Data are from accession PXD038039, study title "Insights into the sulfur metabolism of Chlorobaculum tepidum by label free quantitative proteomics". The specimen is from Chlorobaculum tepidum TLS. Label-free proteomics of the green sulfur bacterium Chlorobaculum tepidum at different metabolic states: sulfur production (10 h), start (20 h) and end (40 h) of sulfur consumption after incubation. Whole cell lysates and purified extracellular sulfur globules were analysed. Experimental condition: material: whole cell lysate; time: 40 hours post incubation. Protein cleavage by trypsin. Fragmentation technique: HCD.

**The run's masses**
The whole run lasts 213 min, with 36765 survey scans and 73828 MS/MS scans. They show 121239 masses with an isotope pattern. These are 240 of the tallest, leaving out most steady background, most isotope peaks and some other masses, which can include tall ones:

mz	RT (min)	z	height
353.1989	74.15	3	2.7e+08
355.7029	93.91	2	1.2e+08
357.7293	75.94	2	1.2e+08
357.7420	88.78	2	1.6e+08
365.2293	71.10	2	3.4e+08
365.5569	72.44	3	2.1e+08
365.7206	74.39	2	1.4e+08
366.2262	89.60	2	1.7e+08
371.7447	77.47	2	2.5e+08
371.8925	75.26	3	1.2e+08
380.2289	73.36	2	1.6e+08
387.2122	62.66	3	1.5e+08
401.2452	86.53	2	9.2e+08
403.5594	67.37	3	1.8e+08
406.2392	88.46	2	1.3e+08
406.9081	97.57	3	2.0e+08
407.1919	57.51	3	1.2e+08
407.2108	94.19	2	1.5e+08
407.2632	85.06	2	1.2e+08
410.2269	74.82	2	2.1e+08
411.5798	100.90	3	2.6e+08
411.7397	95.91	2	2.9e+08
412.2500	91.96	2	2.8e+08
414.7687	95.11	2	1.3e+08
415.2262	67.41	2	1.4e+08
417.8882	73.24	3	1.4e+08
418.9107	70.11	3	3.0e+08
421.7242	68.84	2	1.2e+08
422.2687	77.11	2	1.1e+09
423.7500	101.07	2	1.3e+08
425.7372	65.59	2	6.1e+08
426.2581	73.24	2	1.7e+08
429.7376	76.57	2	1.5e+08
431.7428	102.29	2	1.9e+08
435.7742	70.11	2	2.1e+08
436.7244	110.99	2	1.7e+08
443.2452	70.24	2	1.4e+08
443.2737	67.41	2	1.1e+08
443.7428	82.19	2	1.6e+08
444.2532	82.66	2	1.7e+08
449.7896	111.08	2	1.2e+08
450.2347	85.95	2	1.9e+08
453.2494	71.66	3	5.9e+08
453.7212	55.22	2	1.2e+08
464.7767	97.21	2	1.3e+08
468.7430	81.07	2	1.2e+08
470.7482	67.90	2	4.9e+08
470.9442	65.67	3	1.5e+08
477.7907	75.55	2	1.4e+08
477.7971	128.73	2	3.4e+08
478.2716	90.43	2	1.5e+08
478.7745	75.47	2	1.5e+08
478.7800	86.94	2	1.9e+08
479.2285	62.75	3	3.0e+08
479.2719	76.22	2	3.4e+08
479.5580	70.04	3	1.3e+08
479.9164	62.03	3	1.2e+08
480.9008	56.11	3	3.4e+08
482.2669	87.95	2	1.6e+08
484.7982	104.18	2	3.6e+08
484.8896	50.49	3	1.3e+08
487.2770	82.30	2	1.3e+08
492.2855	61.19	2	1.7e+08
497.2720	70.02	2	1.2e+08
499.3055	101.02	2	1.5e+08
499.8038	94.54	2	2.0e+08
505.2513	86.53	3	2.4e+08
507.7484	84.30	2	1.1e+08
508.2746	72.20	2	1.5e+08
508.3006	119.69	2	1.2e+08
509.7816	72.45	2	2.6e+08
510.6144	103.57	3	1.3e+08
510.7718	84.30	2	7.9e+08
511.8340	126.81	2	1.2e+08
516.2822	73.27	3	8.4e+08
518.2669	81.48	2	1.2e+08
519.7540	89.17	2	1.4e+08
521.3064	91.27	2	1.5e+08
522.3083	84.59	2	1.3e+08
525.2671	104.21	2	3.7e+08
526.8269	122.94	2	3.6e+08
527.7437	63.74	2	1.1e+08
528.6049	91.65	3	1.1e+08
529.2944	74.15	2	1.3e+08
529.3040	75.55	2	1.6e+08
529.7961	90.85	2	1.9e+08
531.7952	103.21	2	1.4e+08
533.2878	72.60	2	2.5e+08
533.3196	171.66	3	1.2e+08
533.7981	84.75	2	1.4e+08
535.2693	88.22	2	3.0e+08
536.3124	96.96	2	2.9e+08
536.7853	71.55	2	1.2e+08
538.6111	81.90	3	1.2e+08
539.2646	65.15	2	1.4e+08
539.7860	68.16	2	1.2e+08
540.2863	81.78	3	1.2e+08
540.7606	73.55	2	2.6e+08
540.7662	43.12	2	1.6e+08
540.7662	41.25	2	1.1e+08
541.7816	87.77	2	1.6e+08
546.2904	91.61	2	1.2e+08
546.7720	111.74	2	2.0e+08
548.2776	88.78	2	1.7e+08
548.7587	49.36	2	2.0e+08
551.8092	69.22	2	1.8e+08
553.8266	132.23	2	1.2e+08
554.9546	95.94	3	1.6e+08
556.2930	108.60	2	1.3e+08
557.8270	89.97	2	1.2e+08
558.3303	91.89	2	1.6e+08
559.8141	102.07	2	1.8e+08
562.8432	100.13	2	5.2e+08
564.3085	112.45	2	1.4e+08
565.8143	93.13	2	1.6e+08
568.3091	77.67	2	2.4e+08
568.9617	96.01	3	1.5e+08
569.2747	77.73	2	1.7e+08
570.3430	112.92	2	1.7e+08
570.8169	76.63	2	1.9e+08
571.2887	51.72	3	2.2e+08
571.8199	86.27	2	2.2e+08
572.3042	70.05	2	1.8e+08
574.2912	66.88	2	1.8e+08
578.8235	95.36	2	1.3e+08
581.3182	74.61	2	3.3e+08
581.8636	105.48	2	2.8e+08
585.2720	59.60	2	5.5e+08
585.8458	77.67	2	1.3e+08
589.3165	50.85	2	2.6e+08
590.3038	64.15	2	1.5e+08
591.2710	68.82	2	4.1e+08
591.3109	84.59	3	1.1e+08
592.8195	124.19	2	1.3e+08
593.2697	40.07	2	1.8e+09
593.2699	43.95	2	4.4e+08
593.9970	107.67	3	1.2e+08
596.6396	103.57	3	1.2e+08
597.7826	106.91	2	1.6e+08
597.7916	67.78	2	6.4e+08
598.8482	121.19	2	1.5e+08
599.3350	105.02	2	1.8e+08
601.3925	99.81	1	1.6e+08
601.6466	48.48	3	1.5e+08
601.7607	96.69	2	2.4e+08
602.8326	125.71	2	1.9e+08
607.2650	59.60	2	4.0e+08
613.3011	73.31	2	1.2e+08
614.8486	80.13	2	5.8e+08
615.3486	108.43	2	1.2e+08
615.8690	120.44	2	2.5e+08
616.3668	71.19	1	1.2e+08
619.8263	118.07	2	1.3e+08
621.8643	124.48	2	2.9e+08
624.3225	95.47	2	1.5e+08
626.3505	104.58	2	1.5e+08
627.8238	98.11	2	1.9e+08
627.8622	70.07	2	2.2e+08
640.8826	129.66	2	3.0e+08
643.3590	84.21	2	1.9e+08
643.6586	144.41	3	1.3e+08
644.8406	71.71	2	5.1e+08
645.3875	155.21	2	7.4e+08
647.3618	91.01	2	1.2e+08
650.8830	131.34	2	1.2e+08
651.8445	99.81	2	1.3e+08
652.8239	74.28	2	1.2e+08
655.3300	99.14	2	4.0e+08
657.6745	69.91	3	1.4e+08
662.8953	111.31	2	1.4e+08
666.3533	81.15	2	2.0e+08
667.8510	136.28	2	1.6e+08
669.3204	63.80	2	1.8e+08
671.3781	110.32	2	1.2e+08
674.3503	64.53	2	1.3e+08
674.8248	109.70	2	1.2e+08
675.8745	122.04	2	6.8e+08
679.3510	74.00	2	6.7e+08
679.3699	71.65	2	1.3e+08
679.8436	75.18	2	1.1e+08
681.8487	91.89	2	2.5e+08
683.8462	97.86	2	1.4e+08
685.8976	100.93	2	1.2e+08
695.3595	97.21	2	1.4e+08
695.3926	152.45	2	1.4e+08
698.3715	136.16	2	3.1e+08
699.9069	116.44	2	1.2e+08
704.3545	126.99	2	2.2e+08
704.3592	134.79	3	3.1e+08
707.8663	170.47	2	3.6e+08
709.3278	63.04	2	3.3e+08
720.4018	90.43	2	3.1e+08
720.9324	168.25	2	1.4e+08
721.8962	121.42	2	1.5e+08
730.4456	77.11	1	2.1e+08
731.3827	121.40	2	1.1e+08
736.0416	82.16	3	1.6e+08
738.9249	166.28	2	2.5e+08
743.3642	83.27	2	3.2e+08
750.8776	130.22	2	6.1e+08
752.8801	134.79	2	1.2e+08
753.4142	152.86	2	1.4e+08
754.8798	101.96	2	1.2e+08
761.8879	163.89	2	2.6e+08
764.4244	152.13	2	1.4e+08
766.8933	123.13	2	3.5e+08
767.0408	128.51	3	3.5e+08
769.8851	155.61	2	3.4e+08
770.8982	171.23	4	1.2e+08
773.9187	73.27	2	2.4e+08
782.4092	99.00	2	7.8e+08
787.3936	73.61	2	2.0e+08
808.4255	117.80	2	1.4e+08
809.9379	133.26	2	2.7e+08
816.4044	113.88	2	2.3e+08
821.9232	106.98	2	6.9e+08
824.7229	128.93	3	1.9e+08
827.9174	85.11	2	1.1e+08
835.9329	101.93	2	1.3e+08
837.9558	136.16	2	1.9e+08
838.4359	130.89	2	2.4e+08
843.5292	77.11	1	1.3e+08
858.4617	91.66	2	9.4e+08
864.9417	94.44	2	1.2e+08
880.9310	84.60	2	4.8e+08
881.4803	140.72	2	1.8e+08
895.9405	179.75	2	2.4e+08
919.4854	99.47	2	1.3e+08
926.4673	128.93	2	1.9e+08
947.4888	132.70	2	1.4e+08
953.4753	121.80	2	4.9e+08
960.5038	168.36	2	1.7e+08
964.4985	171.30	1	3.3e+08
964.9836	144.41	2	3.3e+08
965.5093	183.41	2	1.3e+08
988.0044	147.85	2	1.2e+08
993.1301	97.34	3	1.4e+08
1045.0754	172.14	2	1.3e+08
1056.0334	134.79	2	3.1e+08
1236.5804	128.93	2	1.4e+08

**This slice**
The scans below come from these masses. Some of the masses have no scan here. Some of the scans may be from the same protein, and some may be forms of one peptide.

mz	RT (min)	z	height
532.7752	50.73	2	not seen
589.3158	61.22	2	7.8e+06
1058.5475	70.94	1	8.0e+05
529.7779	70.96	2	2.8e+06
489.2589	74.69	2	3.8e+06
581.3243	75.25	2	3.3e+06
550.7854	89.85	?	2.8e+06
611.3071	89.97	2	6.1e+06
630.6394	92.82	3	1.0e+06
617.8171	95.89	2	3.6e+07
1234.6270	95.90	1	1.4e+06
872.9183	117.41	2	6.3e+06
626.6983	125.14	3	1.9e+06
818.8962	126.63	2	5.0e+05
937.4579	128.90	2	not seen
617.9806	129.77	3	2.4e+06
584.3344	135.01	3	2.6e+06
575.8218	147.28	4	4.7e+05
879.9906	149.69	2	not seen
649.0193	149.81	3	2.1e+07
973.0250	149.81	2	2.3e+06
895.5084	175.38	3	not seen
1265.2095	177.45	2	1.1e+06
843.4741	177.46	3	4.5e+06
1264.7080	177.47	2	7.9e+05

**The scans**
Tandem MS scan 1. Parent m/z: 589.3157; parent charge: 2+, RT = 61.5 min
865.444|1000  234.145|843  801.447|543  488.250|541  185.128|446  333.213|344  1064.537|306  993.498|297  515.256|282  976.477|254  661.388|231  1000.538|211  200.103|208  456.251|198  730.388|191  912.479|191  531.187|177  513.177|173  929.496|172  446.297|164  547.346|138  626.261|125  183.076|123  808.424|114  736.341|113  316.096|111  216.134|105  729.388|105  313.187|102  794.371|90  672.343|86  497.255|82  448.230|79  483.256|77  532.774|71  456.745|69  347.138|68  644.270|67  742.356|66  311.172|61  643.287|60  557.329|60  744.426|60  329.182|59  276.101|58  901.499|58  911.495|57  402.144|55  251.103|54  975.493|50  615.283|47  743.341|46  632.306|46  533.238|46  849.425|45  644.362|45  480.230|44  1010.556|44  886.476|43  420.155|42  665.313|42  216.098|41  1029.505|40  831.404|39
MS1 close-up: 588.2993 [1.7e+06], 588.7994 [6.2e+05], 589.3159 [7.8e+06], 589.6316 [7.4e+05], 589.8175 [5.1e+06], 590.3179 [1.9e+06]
Hits:
#1 IAQGM(ox)NTLVSK: 99%
Source protein: Cytochrome c-555 (CT0075, Q8KG93)
Peaks accounted for: b2 at 185.128, int(AQ) at 200.103, int(NT) at 216.098, y2-H2O at 216.134, y2 at 234.145, int(NTL-H2O) at 311.172, b3 at 313.187, int(NTL) at 329.182, y3 at 333.213, int(GM(ox)NT) at 420.155, y4 at 446.297, y9-H2O²⁺ at 488.250, y9²⁺ at 497.255, y10²⁺ at 532.774, y5 at 547.346, y6-NH3 at 644.362, y6 at 661.388, y7-CH4SO at 744.426, y8-CH4SO at 801.447, y7 at 808.424, y8 at 865.444, y9-H2O at 975.493, y9-NH3 at 976.477, y9 at 993.498, y10-CH4SO at 1000.538, y10 at 1064.537

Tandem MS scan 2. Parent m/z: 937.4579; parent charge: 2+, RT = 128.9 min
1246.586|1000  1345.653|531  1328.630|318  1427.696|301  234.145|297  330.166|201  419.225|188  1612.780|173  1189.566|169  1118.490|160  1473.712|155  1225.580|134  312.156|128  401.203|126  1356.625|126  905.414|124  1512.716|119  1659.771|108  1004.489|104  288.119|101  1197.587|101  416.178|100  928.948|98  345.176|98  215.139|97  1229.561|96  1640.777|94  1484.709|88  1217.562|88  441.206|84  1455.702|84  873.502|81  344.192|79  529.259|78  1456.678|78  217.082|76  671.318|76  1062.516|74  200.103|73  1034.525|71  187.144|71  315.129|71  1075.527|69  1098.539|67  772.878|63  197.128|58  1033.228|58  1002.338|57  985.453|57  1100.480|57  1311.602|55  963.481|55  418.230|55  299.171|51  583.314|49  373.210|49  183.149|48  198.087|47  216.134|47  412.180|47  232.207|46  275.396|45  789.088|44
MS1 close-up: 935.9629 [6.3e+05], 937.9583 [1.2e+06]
Hits: no peptide assigned

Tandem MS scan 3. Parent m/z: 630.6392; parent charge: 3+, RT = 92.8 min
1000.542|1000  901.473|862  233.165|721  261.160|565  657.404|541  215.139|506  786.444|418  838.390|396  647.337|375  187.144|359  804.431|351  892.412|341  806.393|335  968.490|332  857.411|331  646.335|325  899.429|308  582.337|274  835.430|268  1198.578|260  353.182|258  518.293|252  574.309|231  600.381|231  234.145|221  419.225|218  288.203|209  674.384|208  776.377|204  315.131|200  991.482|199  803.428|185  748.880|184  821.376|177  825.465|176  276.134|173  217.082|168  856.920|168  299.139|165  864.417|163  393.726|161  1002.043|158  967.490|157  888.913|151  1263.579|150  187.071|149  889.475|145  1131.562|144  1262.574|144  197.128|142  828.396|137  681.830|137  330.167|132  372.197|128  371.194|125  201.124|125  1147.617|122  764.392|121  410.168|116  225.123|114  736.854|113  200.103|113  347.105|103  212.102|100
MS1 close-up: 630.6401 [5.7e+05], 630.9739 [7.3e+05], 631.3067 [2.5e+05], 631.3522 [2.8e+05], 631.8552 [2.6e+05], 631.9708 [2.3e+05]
Hits: not identified

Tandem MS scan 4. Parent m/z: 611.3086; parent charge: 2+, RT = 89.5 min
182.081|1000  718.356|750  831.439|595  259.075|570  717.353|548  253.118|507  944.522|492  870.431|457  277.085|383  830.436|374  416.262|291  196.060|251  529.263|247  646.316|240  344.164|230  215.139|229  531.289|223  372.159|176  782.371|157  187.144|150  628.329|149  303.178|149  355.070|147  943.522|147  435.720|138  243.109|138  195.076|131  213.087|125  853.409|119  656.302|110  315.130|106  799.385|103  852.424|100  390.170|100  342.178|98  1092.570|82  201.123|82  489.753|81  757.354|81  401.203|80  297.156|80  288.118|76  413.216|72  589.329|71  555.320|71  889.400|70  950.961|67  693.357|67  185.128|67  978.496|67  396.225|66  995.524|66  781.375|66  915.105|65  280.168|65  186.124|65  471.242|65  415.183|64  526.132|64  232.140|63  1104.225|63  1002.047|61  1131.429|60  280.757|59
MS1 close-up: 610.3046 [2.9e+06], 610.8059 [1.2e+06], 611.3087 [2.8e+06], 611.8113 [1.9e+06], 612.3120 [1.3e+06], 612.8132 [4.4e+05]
Hits:
#1 LTDAQVGNAVAY: 99%
Source protein: Cytochrome c-555 (CT0075, Q8KG93)
Peaks accounted for: y1 at 182.081, a2 at 187.144, b2 at 215.139, int(GNA) at 243.109, y2 at 253.118, int(TDA) at 288.118, int(DAQ) at 315.130, int(VGNA) at 342.178, b4 at 401.203, b5 at 529.263, b6 at 628.329, y7 at 693.357, b8-NH3 at 782.371, b9-H2O at 852.424, b9-NH3 at 853.409, b9 at 870.431

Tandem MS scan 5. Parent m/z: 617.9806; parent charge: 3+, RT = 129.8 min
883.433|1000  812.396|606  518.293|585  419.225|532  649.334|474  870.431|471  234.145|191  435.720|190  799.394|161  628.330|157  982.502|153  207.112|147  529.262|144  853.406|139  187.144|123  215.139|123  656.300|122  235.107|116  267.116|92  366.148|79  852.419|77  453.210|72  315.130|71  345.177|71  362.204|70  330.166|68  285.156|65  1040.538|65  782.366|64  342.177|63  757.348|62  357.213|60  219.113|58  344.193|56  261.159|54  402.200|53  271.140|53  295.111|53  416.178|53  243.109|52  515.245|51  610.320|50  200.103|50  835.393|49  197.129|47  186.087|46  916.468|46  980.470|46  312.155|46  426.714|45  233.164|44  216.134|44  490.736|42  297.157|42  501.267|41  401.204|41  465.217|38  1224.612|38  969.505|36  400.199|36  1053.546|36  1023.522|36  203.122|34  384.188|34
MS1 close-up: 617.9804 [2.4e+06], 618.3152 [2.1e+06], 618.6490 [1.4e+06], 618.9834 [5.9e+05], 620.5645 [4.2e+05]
Compared with scan 4, the neutral mass is about 630.32 Da heavier. Shared peaks include that scan's b2, b4, b5, b6 and b9. Moved by the same mass: scan 4's y1 to 812.396 (y7 here), y2 to 883.433 (y8 here).
Hits:
#1 LTDAQVGNAVAYMVGQSK: 99%
Source protein: Cytochrome c-555 (CT0075, Q8KG93)
Peaks accounted for: int(NA) at 186.087, a2 at 187.144, b2-H2O at 197.129, int(AQ) at 200.103, int(AY-CO) at 207.112, b2 at 215.139, y2-H2O at 216.134, y2 at 234.145, int(AY) at 235.107, int(GNA) at 243.109, int(YM-CO) at 267.116, int(VGN) at 271.140, int(QVG) at 285.156, int(YM) at 295.111, b3-H2O at 312.155, int(DAQ) at 315.130, b3 at 330.166, int(VGNA) at 342.177, y3-H2O at 344.193, y3-NH3 at 345.177, y3 at 362.204, int(AYM) at 366.148, b4 at 401.204, y4-NH3 at 402.200, int(TDAQ) at 416.178, y4 at 419.225, int(VAYM) at 465.217, y5-NH3 at 501.267, y5 at 518.293, b5 at 529.262, b6-H2O at 610.320, b6 at 628.330, y6 at 649.334, b8-NH3 at 782.366, b8 at 799.394, y7 at 812.396, b9-H2O at 852.419, b9-NH3 at 853.406, b9 at 870.431, y8 at 883.433, b10 at 969.505, y9 at 982.502, b11 at 1040.538, y10 at 1053.546, y12 at 1224.612

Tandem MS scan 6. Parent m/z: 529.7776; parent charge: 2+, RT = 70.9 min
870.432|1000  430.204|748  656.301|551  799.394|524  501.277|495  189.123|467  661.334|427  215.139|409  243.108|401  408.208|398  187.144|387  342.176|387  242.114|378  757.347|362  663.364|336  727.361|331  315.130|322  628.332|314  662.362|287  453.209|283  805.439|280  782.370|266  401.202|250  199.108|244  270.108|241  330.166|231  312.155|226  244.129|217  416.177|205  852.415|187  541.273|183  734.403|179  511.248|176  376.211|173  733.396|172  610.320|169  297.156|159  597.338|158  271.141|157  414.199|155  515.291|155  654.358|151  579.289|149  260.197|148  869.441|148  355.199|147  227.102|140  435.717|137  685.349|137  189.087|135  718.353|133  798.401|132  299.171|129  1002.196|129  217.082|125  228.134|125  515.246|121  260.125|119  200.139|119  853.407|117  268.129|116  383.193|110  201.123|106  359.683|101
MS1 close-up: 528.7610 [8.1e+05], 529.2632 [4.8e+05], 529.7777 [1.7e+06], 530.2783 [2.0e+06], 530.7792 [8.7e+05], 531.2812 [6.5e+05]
Against scan 4, the neutral mass is about 163.06 Da lighter. The peaks in common include scan 4's b2, b4, b6 and b9.
Hits:
#1 LTDAQVGNAVA: 99%
Source protein: Cytochrome c-555 (CT0075, Q8KG93)
Peaks accounted for: a2 at 187.144, y2 at 189.123, b2 at 215.139, int(GNA) at 243.108, int(VGN) at 271.141, int(AQV) at 299.171, b3-H2O at 312.155, int(DAQ) at 315.130, b3 at 330.166, int(VGNA) at 342.176, b4-H2O at 383.193, b4 at 401.202, y5-NH3 at 414.199, int(TDAQ) at 416.177, b5-H2O at 511.248, b6-H2O at 610.320, b6 at 628.332, b7 at 685.349, b8-NH3 at 782.370, b8 at 799.394, b9-H2O at 852.415, b9-NH3 at 853.407, b9 at 870.432

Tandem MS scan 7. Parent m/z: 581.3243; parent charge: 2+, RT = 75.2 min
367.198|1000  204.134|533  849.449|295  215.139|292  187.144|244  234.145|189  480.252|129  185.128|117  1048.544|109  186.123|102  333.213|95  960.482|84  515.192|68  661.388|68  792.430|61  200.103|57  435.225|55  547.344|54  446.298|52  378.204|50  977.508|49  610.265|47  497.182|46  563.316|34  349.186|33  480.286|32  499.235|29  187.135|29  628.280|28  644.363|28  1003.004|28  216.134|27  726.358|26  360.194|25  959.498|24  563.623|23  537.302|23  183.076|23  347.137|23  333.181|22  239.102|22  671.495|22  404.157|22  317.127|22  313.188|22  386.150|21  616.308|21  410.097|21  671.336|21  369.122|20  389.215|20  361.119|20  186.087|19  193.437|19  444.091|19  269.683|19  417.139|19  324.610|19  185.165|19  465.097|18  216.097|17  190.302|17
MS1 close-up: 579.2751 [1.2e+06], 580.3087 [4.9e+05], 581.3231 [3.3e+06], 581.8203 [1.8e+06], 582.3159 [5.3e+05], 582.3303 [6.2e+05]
Relative to scan 1, the neutral mass is about 15.98 Da lighter. Shared peaks include that scan's b2, b3, y2, y3, y4, y5 and y6. Moved by the same mass: that scan's y7 to 792.430, y8 to 849.449, y9 to 977.508, y10 to 1048.544.
Hits:
#1 IAQGMNTLVSK: 90%
Source protein: Cytochrome c-555 (CT0075, Q8KG93)
Peaks accounted for: b2 at 185.128, y2-H2O at 216.134, y2 at 234.145, b3 at 313.188, int(QGM) at 317.127, y3 at 333.213, int(MNT) at 347.137, int(GMNT) at 404.157, y4 at 446.298, y9-H2O²⁺ at 480.252, y5 at 547.344, y6-NH3 at 644.363, y6 at 661.388, y7 at 792.430, y8 at 849.449, y9-H2O at 959.498, y9-NH3 at 960.482, y9 at 977.508, y10 at 1048.544

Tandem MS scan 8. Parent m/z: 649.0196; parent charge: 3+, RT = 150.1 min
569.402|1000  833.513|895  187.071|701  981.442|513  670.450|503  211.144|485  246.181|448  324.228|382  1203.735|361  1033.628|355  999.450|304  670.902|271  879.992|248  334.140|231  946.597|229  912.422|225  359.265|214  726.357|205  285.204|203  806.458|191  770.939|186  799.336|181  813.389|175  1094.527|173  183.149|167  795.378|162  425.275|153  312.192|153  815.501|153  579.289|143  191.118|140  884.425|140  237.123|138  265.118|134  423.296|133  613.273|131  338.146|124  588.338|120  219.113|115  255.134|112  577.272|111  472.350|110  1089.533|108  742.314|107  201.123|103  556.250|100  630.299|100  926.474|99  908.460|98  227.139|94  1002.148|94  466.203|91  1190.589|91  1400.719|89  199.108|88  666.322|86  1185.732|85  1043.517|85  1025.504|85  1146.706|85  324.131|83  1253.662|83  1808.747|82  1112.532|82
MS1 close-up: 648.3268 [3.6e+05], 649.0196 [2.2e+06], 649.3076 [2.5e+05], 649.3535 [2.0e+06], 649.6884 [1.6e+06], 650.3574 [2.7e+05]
Hits:
#1 GEFAAEHGLSIYTPLIVK: 99%
Source protein: 2,3,4,5-tetrahydropyridine-2,6-dicarboxylate N-succinyltransferase (dapD, Q8KAA7)
Peaks accounted for: int(PL-CO) at 183.149, b2 at 187.071, int(FA-CO) at 191.118, int(TP) at 199.108, int(LS) at 201.123, int(PL) at 211.144, int(FA) at 219.113, int(YT-CO) at 237.123, y2 at 246.181, int(YT) at 265.118, y5²⁺ at 285.204, int(TPL) at 312.192, int(EHG) at 324.131, int(PLI) at 324.228, b3 at 334.140, int(AEH) at 338.146, y3 at 359.265, int(PLIV) at 423.296, int(TPLI) at 425.275, y4 at 472.350, y5 at 569.402, y6 at 670.450, y12²⁺ at 670.902, b7 at 742.314, y14²⁺ at 770.939, b8 at 799.336, y15²⁺ at 806.458, y7-H2O at 815.501, y7 at 833.513, y16²⁺ at 879.992, a9 at 884.425, b9 at 912.422, y8 at 946.597, b10-H2O at 981.442, b10 at 999.450, y9 at 1033.628, b11-H2O at 1094.527, b11 at 1112.532, y10 at 1146.706, y11-H2O at 1185.732, y11 at 1203.735

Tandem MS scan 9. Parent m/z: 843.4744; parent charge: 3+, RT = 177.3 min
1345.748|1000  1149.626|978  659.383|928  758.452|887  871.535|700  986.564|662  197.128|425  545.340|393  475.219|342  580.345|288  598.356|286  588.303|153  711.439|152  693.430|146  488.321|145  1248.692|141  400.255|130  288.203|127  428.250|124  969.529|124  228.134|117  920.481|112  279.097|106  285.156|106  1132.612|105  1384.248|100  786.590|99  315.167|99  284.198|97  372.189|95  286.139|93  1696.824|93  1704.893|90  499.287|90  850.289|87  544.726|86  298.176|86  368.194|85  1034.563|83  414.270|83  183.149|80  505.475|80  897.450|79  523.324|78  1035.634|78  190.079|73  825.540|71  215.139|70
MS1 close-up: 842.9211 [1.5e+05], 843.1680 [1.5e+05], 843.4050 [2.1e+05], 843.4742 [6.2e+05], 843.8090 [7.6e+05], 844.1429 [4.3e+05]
Hits:
#1 AVIGTGVILNGSTPVYDLVNGTVLR: 99%
Source protein: 2,3,4,5-tetrahydropyridine-2,6-dicarboxylate N-succinyltransferase (dapD, Q8KAA7)
Peaks accounted for: int(PV) at 197.128, int(LN) at 228.134, int(YD) at 279.097, b3 at 284.198, int(LNG) at 285.156, int(STP) at 286.139, y2 at 288.203, int(TPV) at 298.176, int(GTGV) at 315.167, int(LNGS) at 372.189, int(PVYD) at 475.219, y4 at 488.321, b6 at 499.287, y5 at 545.340, b7-H2O at 580.345, int(PVYDL) at 588.303, b7 at 598.356, y6 at 659.383, b8-H2O at 693.430, b8 at 711.439, y7 at 758.452, y8 at 871.535, y9-NH3 at 969.529, y9 at 986.564, y10 at 1149.626, y11 at 1248.692, y12 at 1345.748, y16 at 1704.893

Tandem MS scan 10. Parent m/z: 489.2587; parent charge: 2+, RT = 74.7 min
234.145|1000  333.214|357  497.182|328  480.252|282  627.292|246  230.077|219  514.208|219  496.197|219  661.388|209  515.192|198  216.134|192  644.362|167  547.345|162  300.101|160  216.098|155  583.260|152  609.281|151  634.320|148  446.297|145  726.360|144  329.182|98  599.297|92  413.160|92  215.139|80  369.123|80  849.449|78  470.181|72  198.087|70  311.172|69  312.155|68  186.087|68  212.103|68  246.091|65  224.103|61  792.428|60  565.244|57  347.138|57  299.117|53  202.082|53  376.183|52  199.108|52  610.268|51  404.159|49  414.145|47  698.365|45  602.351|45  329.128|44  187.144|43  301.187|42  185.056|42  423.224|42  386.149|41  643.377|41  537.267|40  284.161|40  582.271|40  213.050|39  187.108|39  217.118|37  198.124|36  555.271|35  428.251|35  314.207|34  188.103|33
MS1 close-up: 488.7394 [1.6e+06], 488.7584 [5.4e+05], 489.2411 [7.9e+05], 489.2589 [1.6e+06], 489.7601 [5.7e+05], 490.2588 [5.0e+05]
Relative to scan 7, this peptide measures about 184.13 Da lighter. Recurring here: that scan's y2, y3, y4, y5, y6, y7 and y8.
Hits:
#1 QGMNTLVSK: 99%
Source protein: Cytochrome c-555 (CT0075, Q8KG93)
Peaks accounted for: b2 at 186.087, int(VS) at 187.108, int(NT-CO) at 188.103, int(NT-H2O) at 198.087, y4-NH3²⁺ at 215.139, int(NT) at 216.098, y2-H2O at 216.134, y2-NH3 at 217.118, y2 at 234.145, int(MN) at 246.091, b3-H2O at 299.117, b3-NH3 at 300.101, int(NTL-H2O) at 311.172, int(TLV) at 314.207, int(MNT-H2O) at 329.128, int(NTL) at 329.182, y3 at 333.214, int(MNT) at 347.138, int(GMNT) at 404.159, b4-H2O at 413.160, b4-NH3 at 414.145, int(NTLV) at 428.251, y4 at 446.297, p-H2O²⁺ at 480.252, b5-H2O at 514.208, b5-NH3 at 515.192, y5 at 547.345, b6-H2O at 627.292, y6-H2O at 643.377, y6-NH3 at 644.362, y6 at 661.388, b7-H2O at 726.360, y7 at 792.428, y8 at 849.449

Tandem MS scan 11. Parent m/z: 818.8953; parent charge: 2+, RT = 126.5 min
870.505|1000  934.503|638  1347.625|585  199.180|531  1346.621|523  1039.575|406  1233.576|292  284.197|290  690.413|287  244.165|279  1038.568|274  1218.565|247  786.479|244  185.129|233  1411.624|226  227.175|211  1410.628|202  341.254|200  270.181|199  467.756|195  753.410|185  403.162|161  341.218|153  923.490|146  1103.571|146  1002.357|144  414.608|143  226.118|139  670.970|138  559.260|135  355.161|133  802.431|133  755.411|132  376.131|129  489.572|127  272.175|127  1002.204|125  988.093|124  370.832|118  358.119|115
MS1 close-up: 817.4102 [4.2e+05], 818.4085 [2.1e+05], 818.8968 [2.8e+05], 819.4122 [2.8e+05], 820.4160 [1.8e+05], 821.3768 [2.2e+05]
Hits: unidentified

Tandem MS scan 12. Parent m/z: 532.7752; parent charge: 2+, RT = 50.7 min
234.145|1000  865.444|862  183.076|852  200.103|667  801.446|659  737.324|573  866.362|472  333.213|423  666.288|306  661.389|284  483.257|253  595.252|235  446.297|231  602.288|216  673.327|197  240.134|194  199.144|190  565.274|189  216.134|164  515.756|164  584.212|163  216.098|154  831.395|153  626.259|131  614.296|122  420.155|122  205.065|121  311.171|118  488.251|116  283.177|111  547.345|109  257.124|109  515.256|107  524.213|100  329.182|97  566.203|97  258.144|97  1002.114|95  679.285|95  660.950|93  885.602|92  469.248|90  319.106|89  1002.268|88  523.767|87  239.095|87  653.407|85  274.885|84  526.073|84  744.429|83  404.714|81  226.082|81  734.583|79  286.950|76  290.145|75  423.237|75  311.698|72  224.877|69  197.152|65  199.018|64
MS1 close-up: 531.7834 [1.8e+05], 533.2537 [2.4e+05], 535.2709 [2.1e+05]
Compared with scan 1, the neutral mass is about 113.08 Da lighter. Recurring here: that scan's y2, y3, y4, y5, y6 and y8. Moved by the same mass: that scan's b3 to 200.103 (b2 here).
Hits:
#1 AQGM(ox)NTLVSK: 99%
Source protein: Cytochrome c-555 (CT0075, Q8KG93)
Peaks accounted for: b2-NH3 at 183.076, b2 at 200.103, int(GM(ox)) at 205.065, int(NT) at 216.098, y2-H2O at 216.134, y2 at 234.145, b3 at 257.124, int(NTL-H2O) at 311.171, int(GM(ox)N) at 319.106, int(NTL) at 329.182, y3 at 333.213, y7²⁺ at 404.714, int(GM(ox)NT) at 420.155, y4 at 446.297, y9-H2O²⁺ at 488.251, p-H2O²⁺ at 523.767, y5 at 547.345, y6 at 661.389, y7-CH4SO at 744.429, y8-CH4SO at 801.446, b8 at 831.395, y8 at 865.444

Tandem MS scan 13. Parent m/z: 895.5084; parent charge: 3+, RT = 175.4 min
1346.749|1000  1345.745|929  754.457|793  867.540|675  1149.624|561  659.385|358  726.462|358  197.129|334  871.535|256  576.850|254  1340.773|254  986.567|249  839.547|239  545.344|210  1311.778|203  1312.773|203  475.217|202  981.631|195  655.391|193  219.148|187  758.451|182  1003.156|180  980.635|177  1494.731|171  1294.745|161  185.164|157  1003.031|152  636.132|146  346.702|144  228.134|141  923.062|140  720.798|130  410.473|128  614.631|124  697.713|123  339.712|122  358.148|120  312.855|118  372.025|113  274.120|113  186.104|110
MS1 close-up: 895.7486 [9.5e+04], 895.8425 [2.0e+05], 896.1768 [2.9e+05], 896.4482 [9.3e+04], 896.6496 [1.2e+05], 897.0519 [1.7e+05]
Against scan 9, this peptide measures about 156.10 Da heavier. The peaks in common include scan 9's y5, y6, y7, y8, y9, y10 and y12. Moved by the same mass: scan 9's b6 to 655.391 (b7 here), b7 to 754.457 (b8 here), b8 to 867.540 (b9 here).
Hits:
#1 RAVIGTGVILNGSTPVYDLVNGTVLR: 90%
Source protein: 2,3,4,5-tetrahydropyridine-2,6-dicarboxylate N-succinyltransferase (dapD, Q8KAA7)
Peaks accounted for: int(PV) at 197.129, int(LN) at 228.134, int(PVYD) at 475.217, y5 at 545.344, b7 at 655.391, y6 at 659.385, a8 at 726.462, b8 at 754.457, y7 at 758.451, a9 at 839.547, b9 at 867.540, y8 at 871.535, b10 at 980.635, b10 13C at 981.631, y9 at 986.567, y10 at 1149.624, y12 at 1345.745, y12 13C at 1346.749

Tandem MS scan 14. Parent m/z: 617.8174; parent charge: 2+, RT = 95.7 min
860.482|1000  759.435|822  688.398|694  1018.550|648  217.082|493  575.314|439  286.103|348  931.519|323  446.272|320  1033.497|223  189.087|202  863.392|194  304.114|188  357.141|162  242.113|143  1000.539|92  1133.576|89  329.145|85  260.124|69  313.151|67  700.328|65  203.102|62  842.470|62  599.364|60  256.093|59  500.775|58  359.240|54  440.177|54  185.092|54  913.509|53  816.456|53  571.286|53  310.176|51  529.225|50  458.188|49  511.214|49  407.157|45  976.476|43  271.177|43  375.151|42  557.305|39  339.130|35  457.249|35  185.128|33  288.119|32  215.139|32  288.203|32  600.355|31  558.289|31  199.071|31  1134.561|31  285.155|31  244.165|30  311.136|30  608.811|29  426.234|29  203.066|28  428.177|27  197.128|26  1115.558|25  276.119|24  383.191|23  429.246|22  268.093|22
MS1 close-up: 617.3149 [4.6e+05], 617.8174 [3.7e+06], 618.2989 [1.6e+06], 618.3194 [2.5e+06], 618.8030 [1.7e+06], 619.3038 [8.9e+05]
Hits:
#1 TDSATALESALR: 99%
Source protein: 2,3,4,5-tetrahydropyridine-2,6-dicarboxylate N-succinyltransferase (dapD, Q8KAA7)
Peaks accounted for: int(AL) at 185.128, a2 at 189.087, b2-H2O at 199.071, int(DS) at 203.066, b2 at 217.082, y2-NH3 at 271.177, a3 at 276.119, b3-H2O at 286.103, int(ESA) at 288.119, y2 at 288.203, b3 at 304.114, b4-H2O at 357.141, y3 at 359.240, b4 at 375.151, y4-NH3 at 429.246, y4 at 446.272, b5-H2O at 458.188, y10-H2O²⁺ at 500.775, b6-H2O at 529.225, y5-H2O at 557.305, y5-NH3 at 558.289, y5 at 575.314, p-H2O²⁺ at 608.811, y6 at 688.398, y7 at 759.435, y8-H2O at 842.470, y8 at 860.482, y9-H2O at 913.509, y9 at 931.519, y10-H2O at 1000.539, y10 at 1018.550, y11-H2O at 1115.558, y11 at 1133.576
Apparently also in the isolation window: TTGLYENFYK (2+, m/z 618.30): b2 at 203.102, b3 at 260.124, y2 at 310.176, y4 at 571.286, y5 at 700.328, y6 at 863.392, y7 at 976.476, y8 at 1033.497

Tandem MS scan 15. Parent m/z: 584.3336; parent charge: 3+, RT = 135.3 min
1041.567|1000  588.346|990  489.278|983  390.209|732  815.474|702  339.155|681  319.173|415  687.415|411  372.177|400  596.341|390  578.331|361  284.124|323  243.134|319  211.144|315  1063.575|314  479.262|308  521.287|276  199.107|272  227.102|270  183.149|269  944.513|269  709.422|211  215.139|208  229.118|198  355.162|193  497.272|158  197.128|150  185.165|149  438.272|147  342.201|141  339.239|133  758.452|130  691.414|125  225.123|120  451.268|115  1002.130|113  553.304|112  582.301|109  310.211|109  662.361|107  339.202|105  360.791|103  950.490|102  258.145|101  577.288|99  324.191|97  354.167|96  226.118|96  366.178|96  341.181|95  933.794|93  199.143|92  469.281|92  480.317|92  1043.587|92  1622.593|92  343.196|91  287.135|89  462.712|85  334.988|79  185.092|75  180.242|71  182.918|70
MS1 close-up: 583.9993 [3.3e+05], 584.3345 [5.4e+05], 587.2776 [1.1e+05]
Hits:
#1 SAAGPLVIPEGAVVVAGSR picked at isotope +1: 99%
Source protein: 2,3,4,5-tetrahydropyridine-2,6-dicarboxylate N-succinyltransferase (dapD, Q8KAA7)
Peaks accounted for: int(PL-CO) at 183.149, int(PE-CO) at 199.107, int(VV) at 199.143, int(PL) at 211.144, int(AGP) at 226.118, int(PE) at 227.102, int(PEG) at 284.124, b4 at 287.135, int(PLV) at 310.211, y3 at 319.173, int(AGPL) at 339.202, int(PEGA) at 355.162, b5-H2O at 366.178, y4 at 390.209, b6-H2O at 479.262, y5 at 489.278, b6 at 497.272, y11²⁺ at 521.287, p-NH3³⁺ at 578.331, y6 at 588.346, b7 at 596.341, y7 at 687.415, b8-H2O at 691.414, b8 at 709.422, y8 at 758.452, y9 at 815.474, y10 at 944.513, y11 at 1041.567, b12 at 1063.575

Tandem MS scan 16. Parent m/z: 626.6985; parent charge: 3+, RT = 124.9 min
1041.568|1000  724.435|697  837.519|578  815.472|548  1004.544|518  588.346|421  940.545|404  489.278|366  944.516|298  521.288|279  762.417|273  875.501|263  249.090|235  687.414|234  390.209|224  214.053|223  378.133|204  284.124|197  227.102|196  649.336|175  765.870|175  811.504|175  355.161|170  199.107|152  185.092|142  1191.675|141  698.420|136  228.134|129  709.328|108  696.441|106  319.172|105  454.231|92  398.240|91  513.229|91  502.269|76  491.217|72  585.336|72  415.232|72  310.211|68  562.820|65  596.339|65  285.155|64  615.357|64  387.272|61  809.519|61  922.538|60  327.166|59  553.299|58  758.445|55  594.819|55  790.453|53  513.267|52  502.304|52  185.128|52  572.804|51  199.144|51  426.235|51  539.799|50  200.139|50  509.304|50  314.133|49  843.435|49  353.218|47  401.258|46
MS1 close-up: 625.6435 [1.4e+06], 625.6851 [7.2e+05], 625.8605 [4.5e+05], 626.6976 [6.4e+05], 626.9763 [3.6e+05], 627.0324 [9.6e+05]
Hits:
#1 KSAAGPLVIPEGAVVVAGSR: 99%
Source protein: 2,3,4,5-tetrahydropyridine-2,6-dicarboxylate N-succinyltransferase (dapD, Q8KAA7)
Peaks accounted for: b2-NH3 at 199.107, int(VV) at 199.144, int(PE) at 227.102, int(GAV) at 228.134, int(PEG) at 284.124, int(PLV) at 310.211, y3 at 319.172, int(PEGA) at 355.161, y4 at 390.209, b5 at 415.232, int(PEGAV) at 454.231, y5 at 489.278, y11²⁺ at 521.288, int(PEGAVV) at 553.299, y6 at 588.346, b13²⁺ at 596.339, y7 at 687.414, a8 at 696.441, b8 at 724.435, y8 at 758.445, a9 at 809.519, y9 at 815.472, b9 at 837.519, y19²⁺ at 875.501, y10 at 944.516, y11 at 1041.568, b13 at 1191.675
Apparently also in the isolation window: TM(ox)ELLM(ox)DLVR (2+, m/z 626.82): b2 at 249.090, b3 at 378.133, y3 at 387.272, b4 at 491.217, y5 at 649.336, y6 at 762.417, y8 at 1004.544

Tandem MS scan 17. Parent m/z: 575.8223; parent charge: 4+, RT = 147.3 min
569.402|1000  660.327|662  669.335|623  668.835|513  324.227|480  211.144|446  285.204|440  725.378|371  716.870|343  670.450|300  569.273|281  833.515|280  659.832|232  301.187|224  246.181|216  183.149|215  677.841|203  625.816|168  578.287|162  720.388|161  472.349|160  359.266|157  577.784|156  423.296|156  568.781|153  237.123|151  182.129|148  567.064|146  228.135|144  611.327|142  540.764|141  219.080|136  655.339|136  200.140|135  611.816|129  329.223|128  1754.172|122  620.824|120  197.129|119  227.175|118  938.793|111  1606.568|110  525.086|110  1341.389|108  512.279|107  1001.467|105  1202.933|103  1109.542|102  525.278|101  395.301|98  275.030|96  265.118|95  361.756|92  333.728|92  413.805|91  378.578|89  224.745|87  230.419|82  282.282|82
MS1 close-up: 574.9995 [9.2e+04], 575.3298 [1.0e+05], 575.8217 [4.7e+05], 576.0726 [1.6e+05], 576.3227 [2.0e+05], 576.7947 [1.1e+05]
Against scan 8, this peptide measures about 355.22 Da heavier. Recurring here: that scan's y2, y3, y4, y5, y5²⁺, y6 and y7.
Hits:
#1 QVKGEFAAEHGLSIYTPLIVK: 90%
Source protein: 2,3,4,5-tetrahydropyridine-2,6-dicarboxylate N-succinyltransferase (dapD, Q8KAA7)
Peaks accounted for: int(PL-CO) at 183.149, a2 at 200.140, int(PL) at 211.144, int(LI) at 227.175, b2 at 228.135, int(YT-CO) at 237.123, y2 at 246.181, int(YT) at 265.118, y5²⁺ at 285.204, int(PLI) at 324.227, y3 at 359.266, int(PLIV) at 423.296, y4 at 472.349, b10-NH3²⁺ at 540.764, b11-H2O²⁺ at 568.781, b11-NH3²⁺ at 569.273, y5 at 569.402, b11²⁺ at 577.784, b11²⁺ 13C at 578.287, b12-NH3²⁺ at 625.816, b13-H2O²⁺ at 668.835, b13-H2O²⁺ 13C at 669.335, y6 at 670.450, b13²⁺ at 677.841, b14-H2O²⁺ at 725.378, y7 at 833.515

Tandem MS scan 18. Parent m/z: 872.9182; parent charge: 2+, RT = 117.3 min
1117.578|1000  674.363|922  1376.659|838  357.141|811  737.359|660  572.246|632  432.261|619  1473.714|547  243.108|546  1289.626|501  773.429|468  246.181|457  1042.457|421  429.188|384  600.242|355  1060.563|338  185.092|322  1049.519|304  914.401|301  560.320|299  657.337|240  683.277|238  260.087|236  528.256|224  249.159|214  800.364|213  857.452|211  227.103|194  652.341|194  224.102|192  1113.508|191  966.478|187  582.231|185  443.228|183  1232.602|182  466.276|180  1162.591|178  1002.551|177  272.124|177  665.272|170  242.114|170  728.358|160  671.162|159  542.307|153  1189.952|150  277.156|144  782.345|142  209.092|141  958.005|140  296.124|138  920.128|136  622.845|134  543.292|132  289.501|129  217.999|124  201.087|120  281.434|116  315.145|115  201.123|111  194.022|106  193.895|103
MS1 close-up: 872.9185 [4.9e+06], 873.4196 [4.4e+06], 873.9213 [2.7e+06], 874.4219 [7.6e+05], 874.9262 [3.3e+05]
Hits:
#1 AAEPSGDGWTVNQWVK: 99%
Source protein: 2,3,4,5-tetrahydropyridine-2,6-dicarboxylate N-succinyltransferase (dapD, Q8KAA7)
Peaks accounted for: int(PS) at 185.092, int(AE) at 201.087, int(TV) at 201.123, int(EP-H2O) at 209.092, int(PSG-H2O) at 224.102, int(EP) at 227.103, int(PSG) at 242.114, int(NQ) at 243.108, y2 at 246.181, int(SGD) at 260.087, b3 at 272.124, int(QW) at 315.145, int(PSGD) at 357.141, int(NQW) at 429.188, y3 at 432.261, int(TVNQ) at 443.228, int(VNQW) at 528.256, y4-H2O at 542.307, y4-NH3 at 543.292, y4 at 560.320, int(PSGDGW) at 600.242, y5-NH3 at 657.337, y5 at 674.363, y13-H2O²⁺ at 728.358, y13²⁺ at 737.359, y6 at 773.429, y7-NH3 at 857.452, y8 at 1060.563, y9 at 1117.578, y10 at 1232.602, y11 at 1289.626, y12 at 1376.659, y13 at 1473.714

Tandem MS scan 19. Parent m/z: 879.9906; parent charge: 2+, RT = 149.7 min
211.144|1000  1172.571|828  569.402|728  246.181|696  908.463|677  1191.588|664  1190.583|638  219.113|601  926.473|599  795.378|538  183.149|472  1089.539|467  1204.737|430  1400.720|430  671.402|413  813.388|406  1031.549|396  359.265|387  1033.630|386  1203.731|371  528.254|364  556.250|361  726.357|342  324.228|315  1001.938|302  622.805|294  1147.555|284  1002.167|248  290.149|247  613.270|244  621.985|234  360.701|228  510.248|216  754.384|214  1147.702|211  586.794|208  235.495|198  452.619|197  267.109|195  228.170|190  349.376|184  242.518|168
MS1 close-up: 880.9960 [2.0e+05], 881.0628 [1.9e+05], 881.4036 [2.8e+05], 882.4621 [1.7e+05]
Compared with scan 8, the neutral mass is about 186.07 Da lighter. Shared peaks include scan 8's y2, y3, y5, y9 and y11. Moved by the same mass: that scan's b7 to 556.250 (b5 here), b8 to 613.270 (b6 here), b9 to 726.357 (b7 here), b10 to 813.388 (b8 here), b11 to 926.473 (b9 here).
Hits:
#1 FAAEHGLSIYTPLIVK: 99%
Source protein: 2,3,4,5-tetrahydropyridine-2,6-dicarboxylate N-succinyltransferase (dapD, Q8KAA7)
Peaks accounted for: int(PL-CO) at 183.149, int(PL) at 211.144, b2 at 219.113, y2-H2O at 228.170, y2 at 246.181, int(EH) at 267.109, b3 at 290.149, int(PLI) at 324.228, y3 at 359.265, a5 at 528.254, b5 at 556.250, y5 at 569.402, b11-H2O²⁺ at 586.794, b6 at 613.270, b7 at 726.357, b8-H2O at 795.378, b8 at 813.388, b9-H2O at 908.463, b9 at 926.473, y9 at 1033.630, b10 at 1089.539, b11-H2O at 1172.571, b11 at 1190.583, b11 13C at 1191.588, y11 at 1203.731, y11 13C at 1204.737, b13 at 1400.720

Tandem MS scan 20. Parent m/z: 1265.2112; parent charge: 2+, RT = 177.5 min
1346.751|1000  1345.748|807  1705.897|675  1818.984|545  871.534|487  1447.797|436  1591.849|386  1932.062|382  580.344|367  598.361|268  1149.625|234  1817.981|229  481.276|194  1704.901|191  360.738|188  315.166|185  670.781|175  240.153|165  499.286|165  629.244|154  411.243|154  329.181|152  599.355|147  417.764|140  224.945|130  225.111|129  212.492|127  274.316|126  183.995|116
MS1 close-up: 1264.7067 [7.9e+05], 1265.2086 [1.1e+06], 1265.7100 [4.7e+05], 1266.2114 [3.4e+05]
Hits:
#1 AVIGTGVILNGSTPVYDLVNGTVLR picked at isotope +1: 85%
#2 AVIGTGVILN(deam)GSTPVYDLVNGTVLR: 5%
Source protein: 2,3,4,5-tetrahydropyridine-2,6-dicarboxylate N-succinyltransferase (dapD, Q8KAA7)
Peaks accounted for (top candidate): int(GTGV) at 315.166, int(IGTG) at 329.181, b6-H2O at 481.276, b6 at 499.286, b7-H2O at 580.344, b7 at 598.361, y8 at 871.534, y10 at 1149.625, y12 at 1345.748, y12 13C at 1346.751, y16 at 1704.901, y16 13C at 1705.897, y17 at 1817.981, y17 13C at 1818.984

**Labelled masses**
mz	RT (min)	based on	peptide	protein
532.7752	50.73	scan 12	AQGM(ox)NTLVSK	CT0075
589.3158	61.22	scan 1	IAQGM(ox)NTLVSK	CT0075
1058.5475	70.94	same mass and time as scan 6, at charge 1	LTDAQVGNAVA	CT0075
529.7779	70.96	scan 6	LTDAQVGNAVA	CT0075
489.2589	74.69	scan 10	QGMNTLVSK	CT0075
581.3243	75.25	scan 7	IAQGMNTLVSK	CT0075
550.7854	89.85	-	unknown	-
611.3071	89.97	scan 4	LTDAQVGNAVAY	CT0075
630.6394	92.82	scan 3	unknown	-
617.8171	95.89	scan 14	TDSATALESALR	dapD
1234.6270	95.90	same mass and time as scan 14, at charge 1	TDSATALESALR	dapD
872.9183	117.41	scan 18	AAEPSGDGWTVNQWVK	dapD
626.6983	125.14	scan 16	KSAAGPLVIPEGAVVVAGSR	dapD
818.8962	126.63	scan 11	unknown	-
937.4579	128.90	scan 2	unknown	-
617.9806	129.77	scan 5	LTDAQVGNAVAYMVGQSK	CT0075
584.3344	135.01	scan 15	SAAGPLVIPEGAVVVAGSR picked at isotope +1	dapD
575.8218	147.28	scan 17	QVKGEFAAEHGLSIYTPLIVK	dapD
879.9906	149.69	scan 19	FAAEHGLSIYTPLIVK	dapD
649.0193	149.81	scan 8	GEFAAEHGLSIYTPLIVK	dapD
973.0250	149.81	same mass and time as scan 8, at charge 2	GEFAAEHGLSIYTPLIVK	dapD
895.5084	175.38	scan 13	RAVIGTGVILNGSTPVYDLVNGTVLR	dapD
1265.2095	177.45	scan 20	AVIGTGVILNGSTPVYDLVNGTVLR picked at isotope +1	dapD
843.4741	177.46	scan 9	AVIGTGVILNGSTPVYDLVNGTVLR	dapD
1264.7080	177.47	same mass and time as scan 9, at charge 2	AVIGTGVILNGSTPVYDLVNGTVLR	dapD

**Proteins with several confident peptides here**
- Scans 1, 4, 5, 6, 7, 10 and 12: 6 peptides of Cytochrome c-555 (CT0075, Q8KG93). These scans cover residues 60-70 and 91-108 of its 108 residues.
- Scans 8, 9, 13, 14, 15, 16, 17, 18, 19 and 20: 9 peptides of 2,3,4,5-tetrahydropyridine-2,6-dicarboxylate N-succinyltransferase (dapD, Q8KAA7). These scans cover residues 46-61, 203-269 and 275-286 of its 286 residues.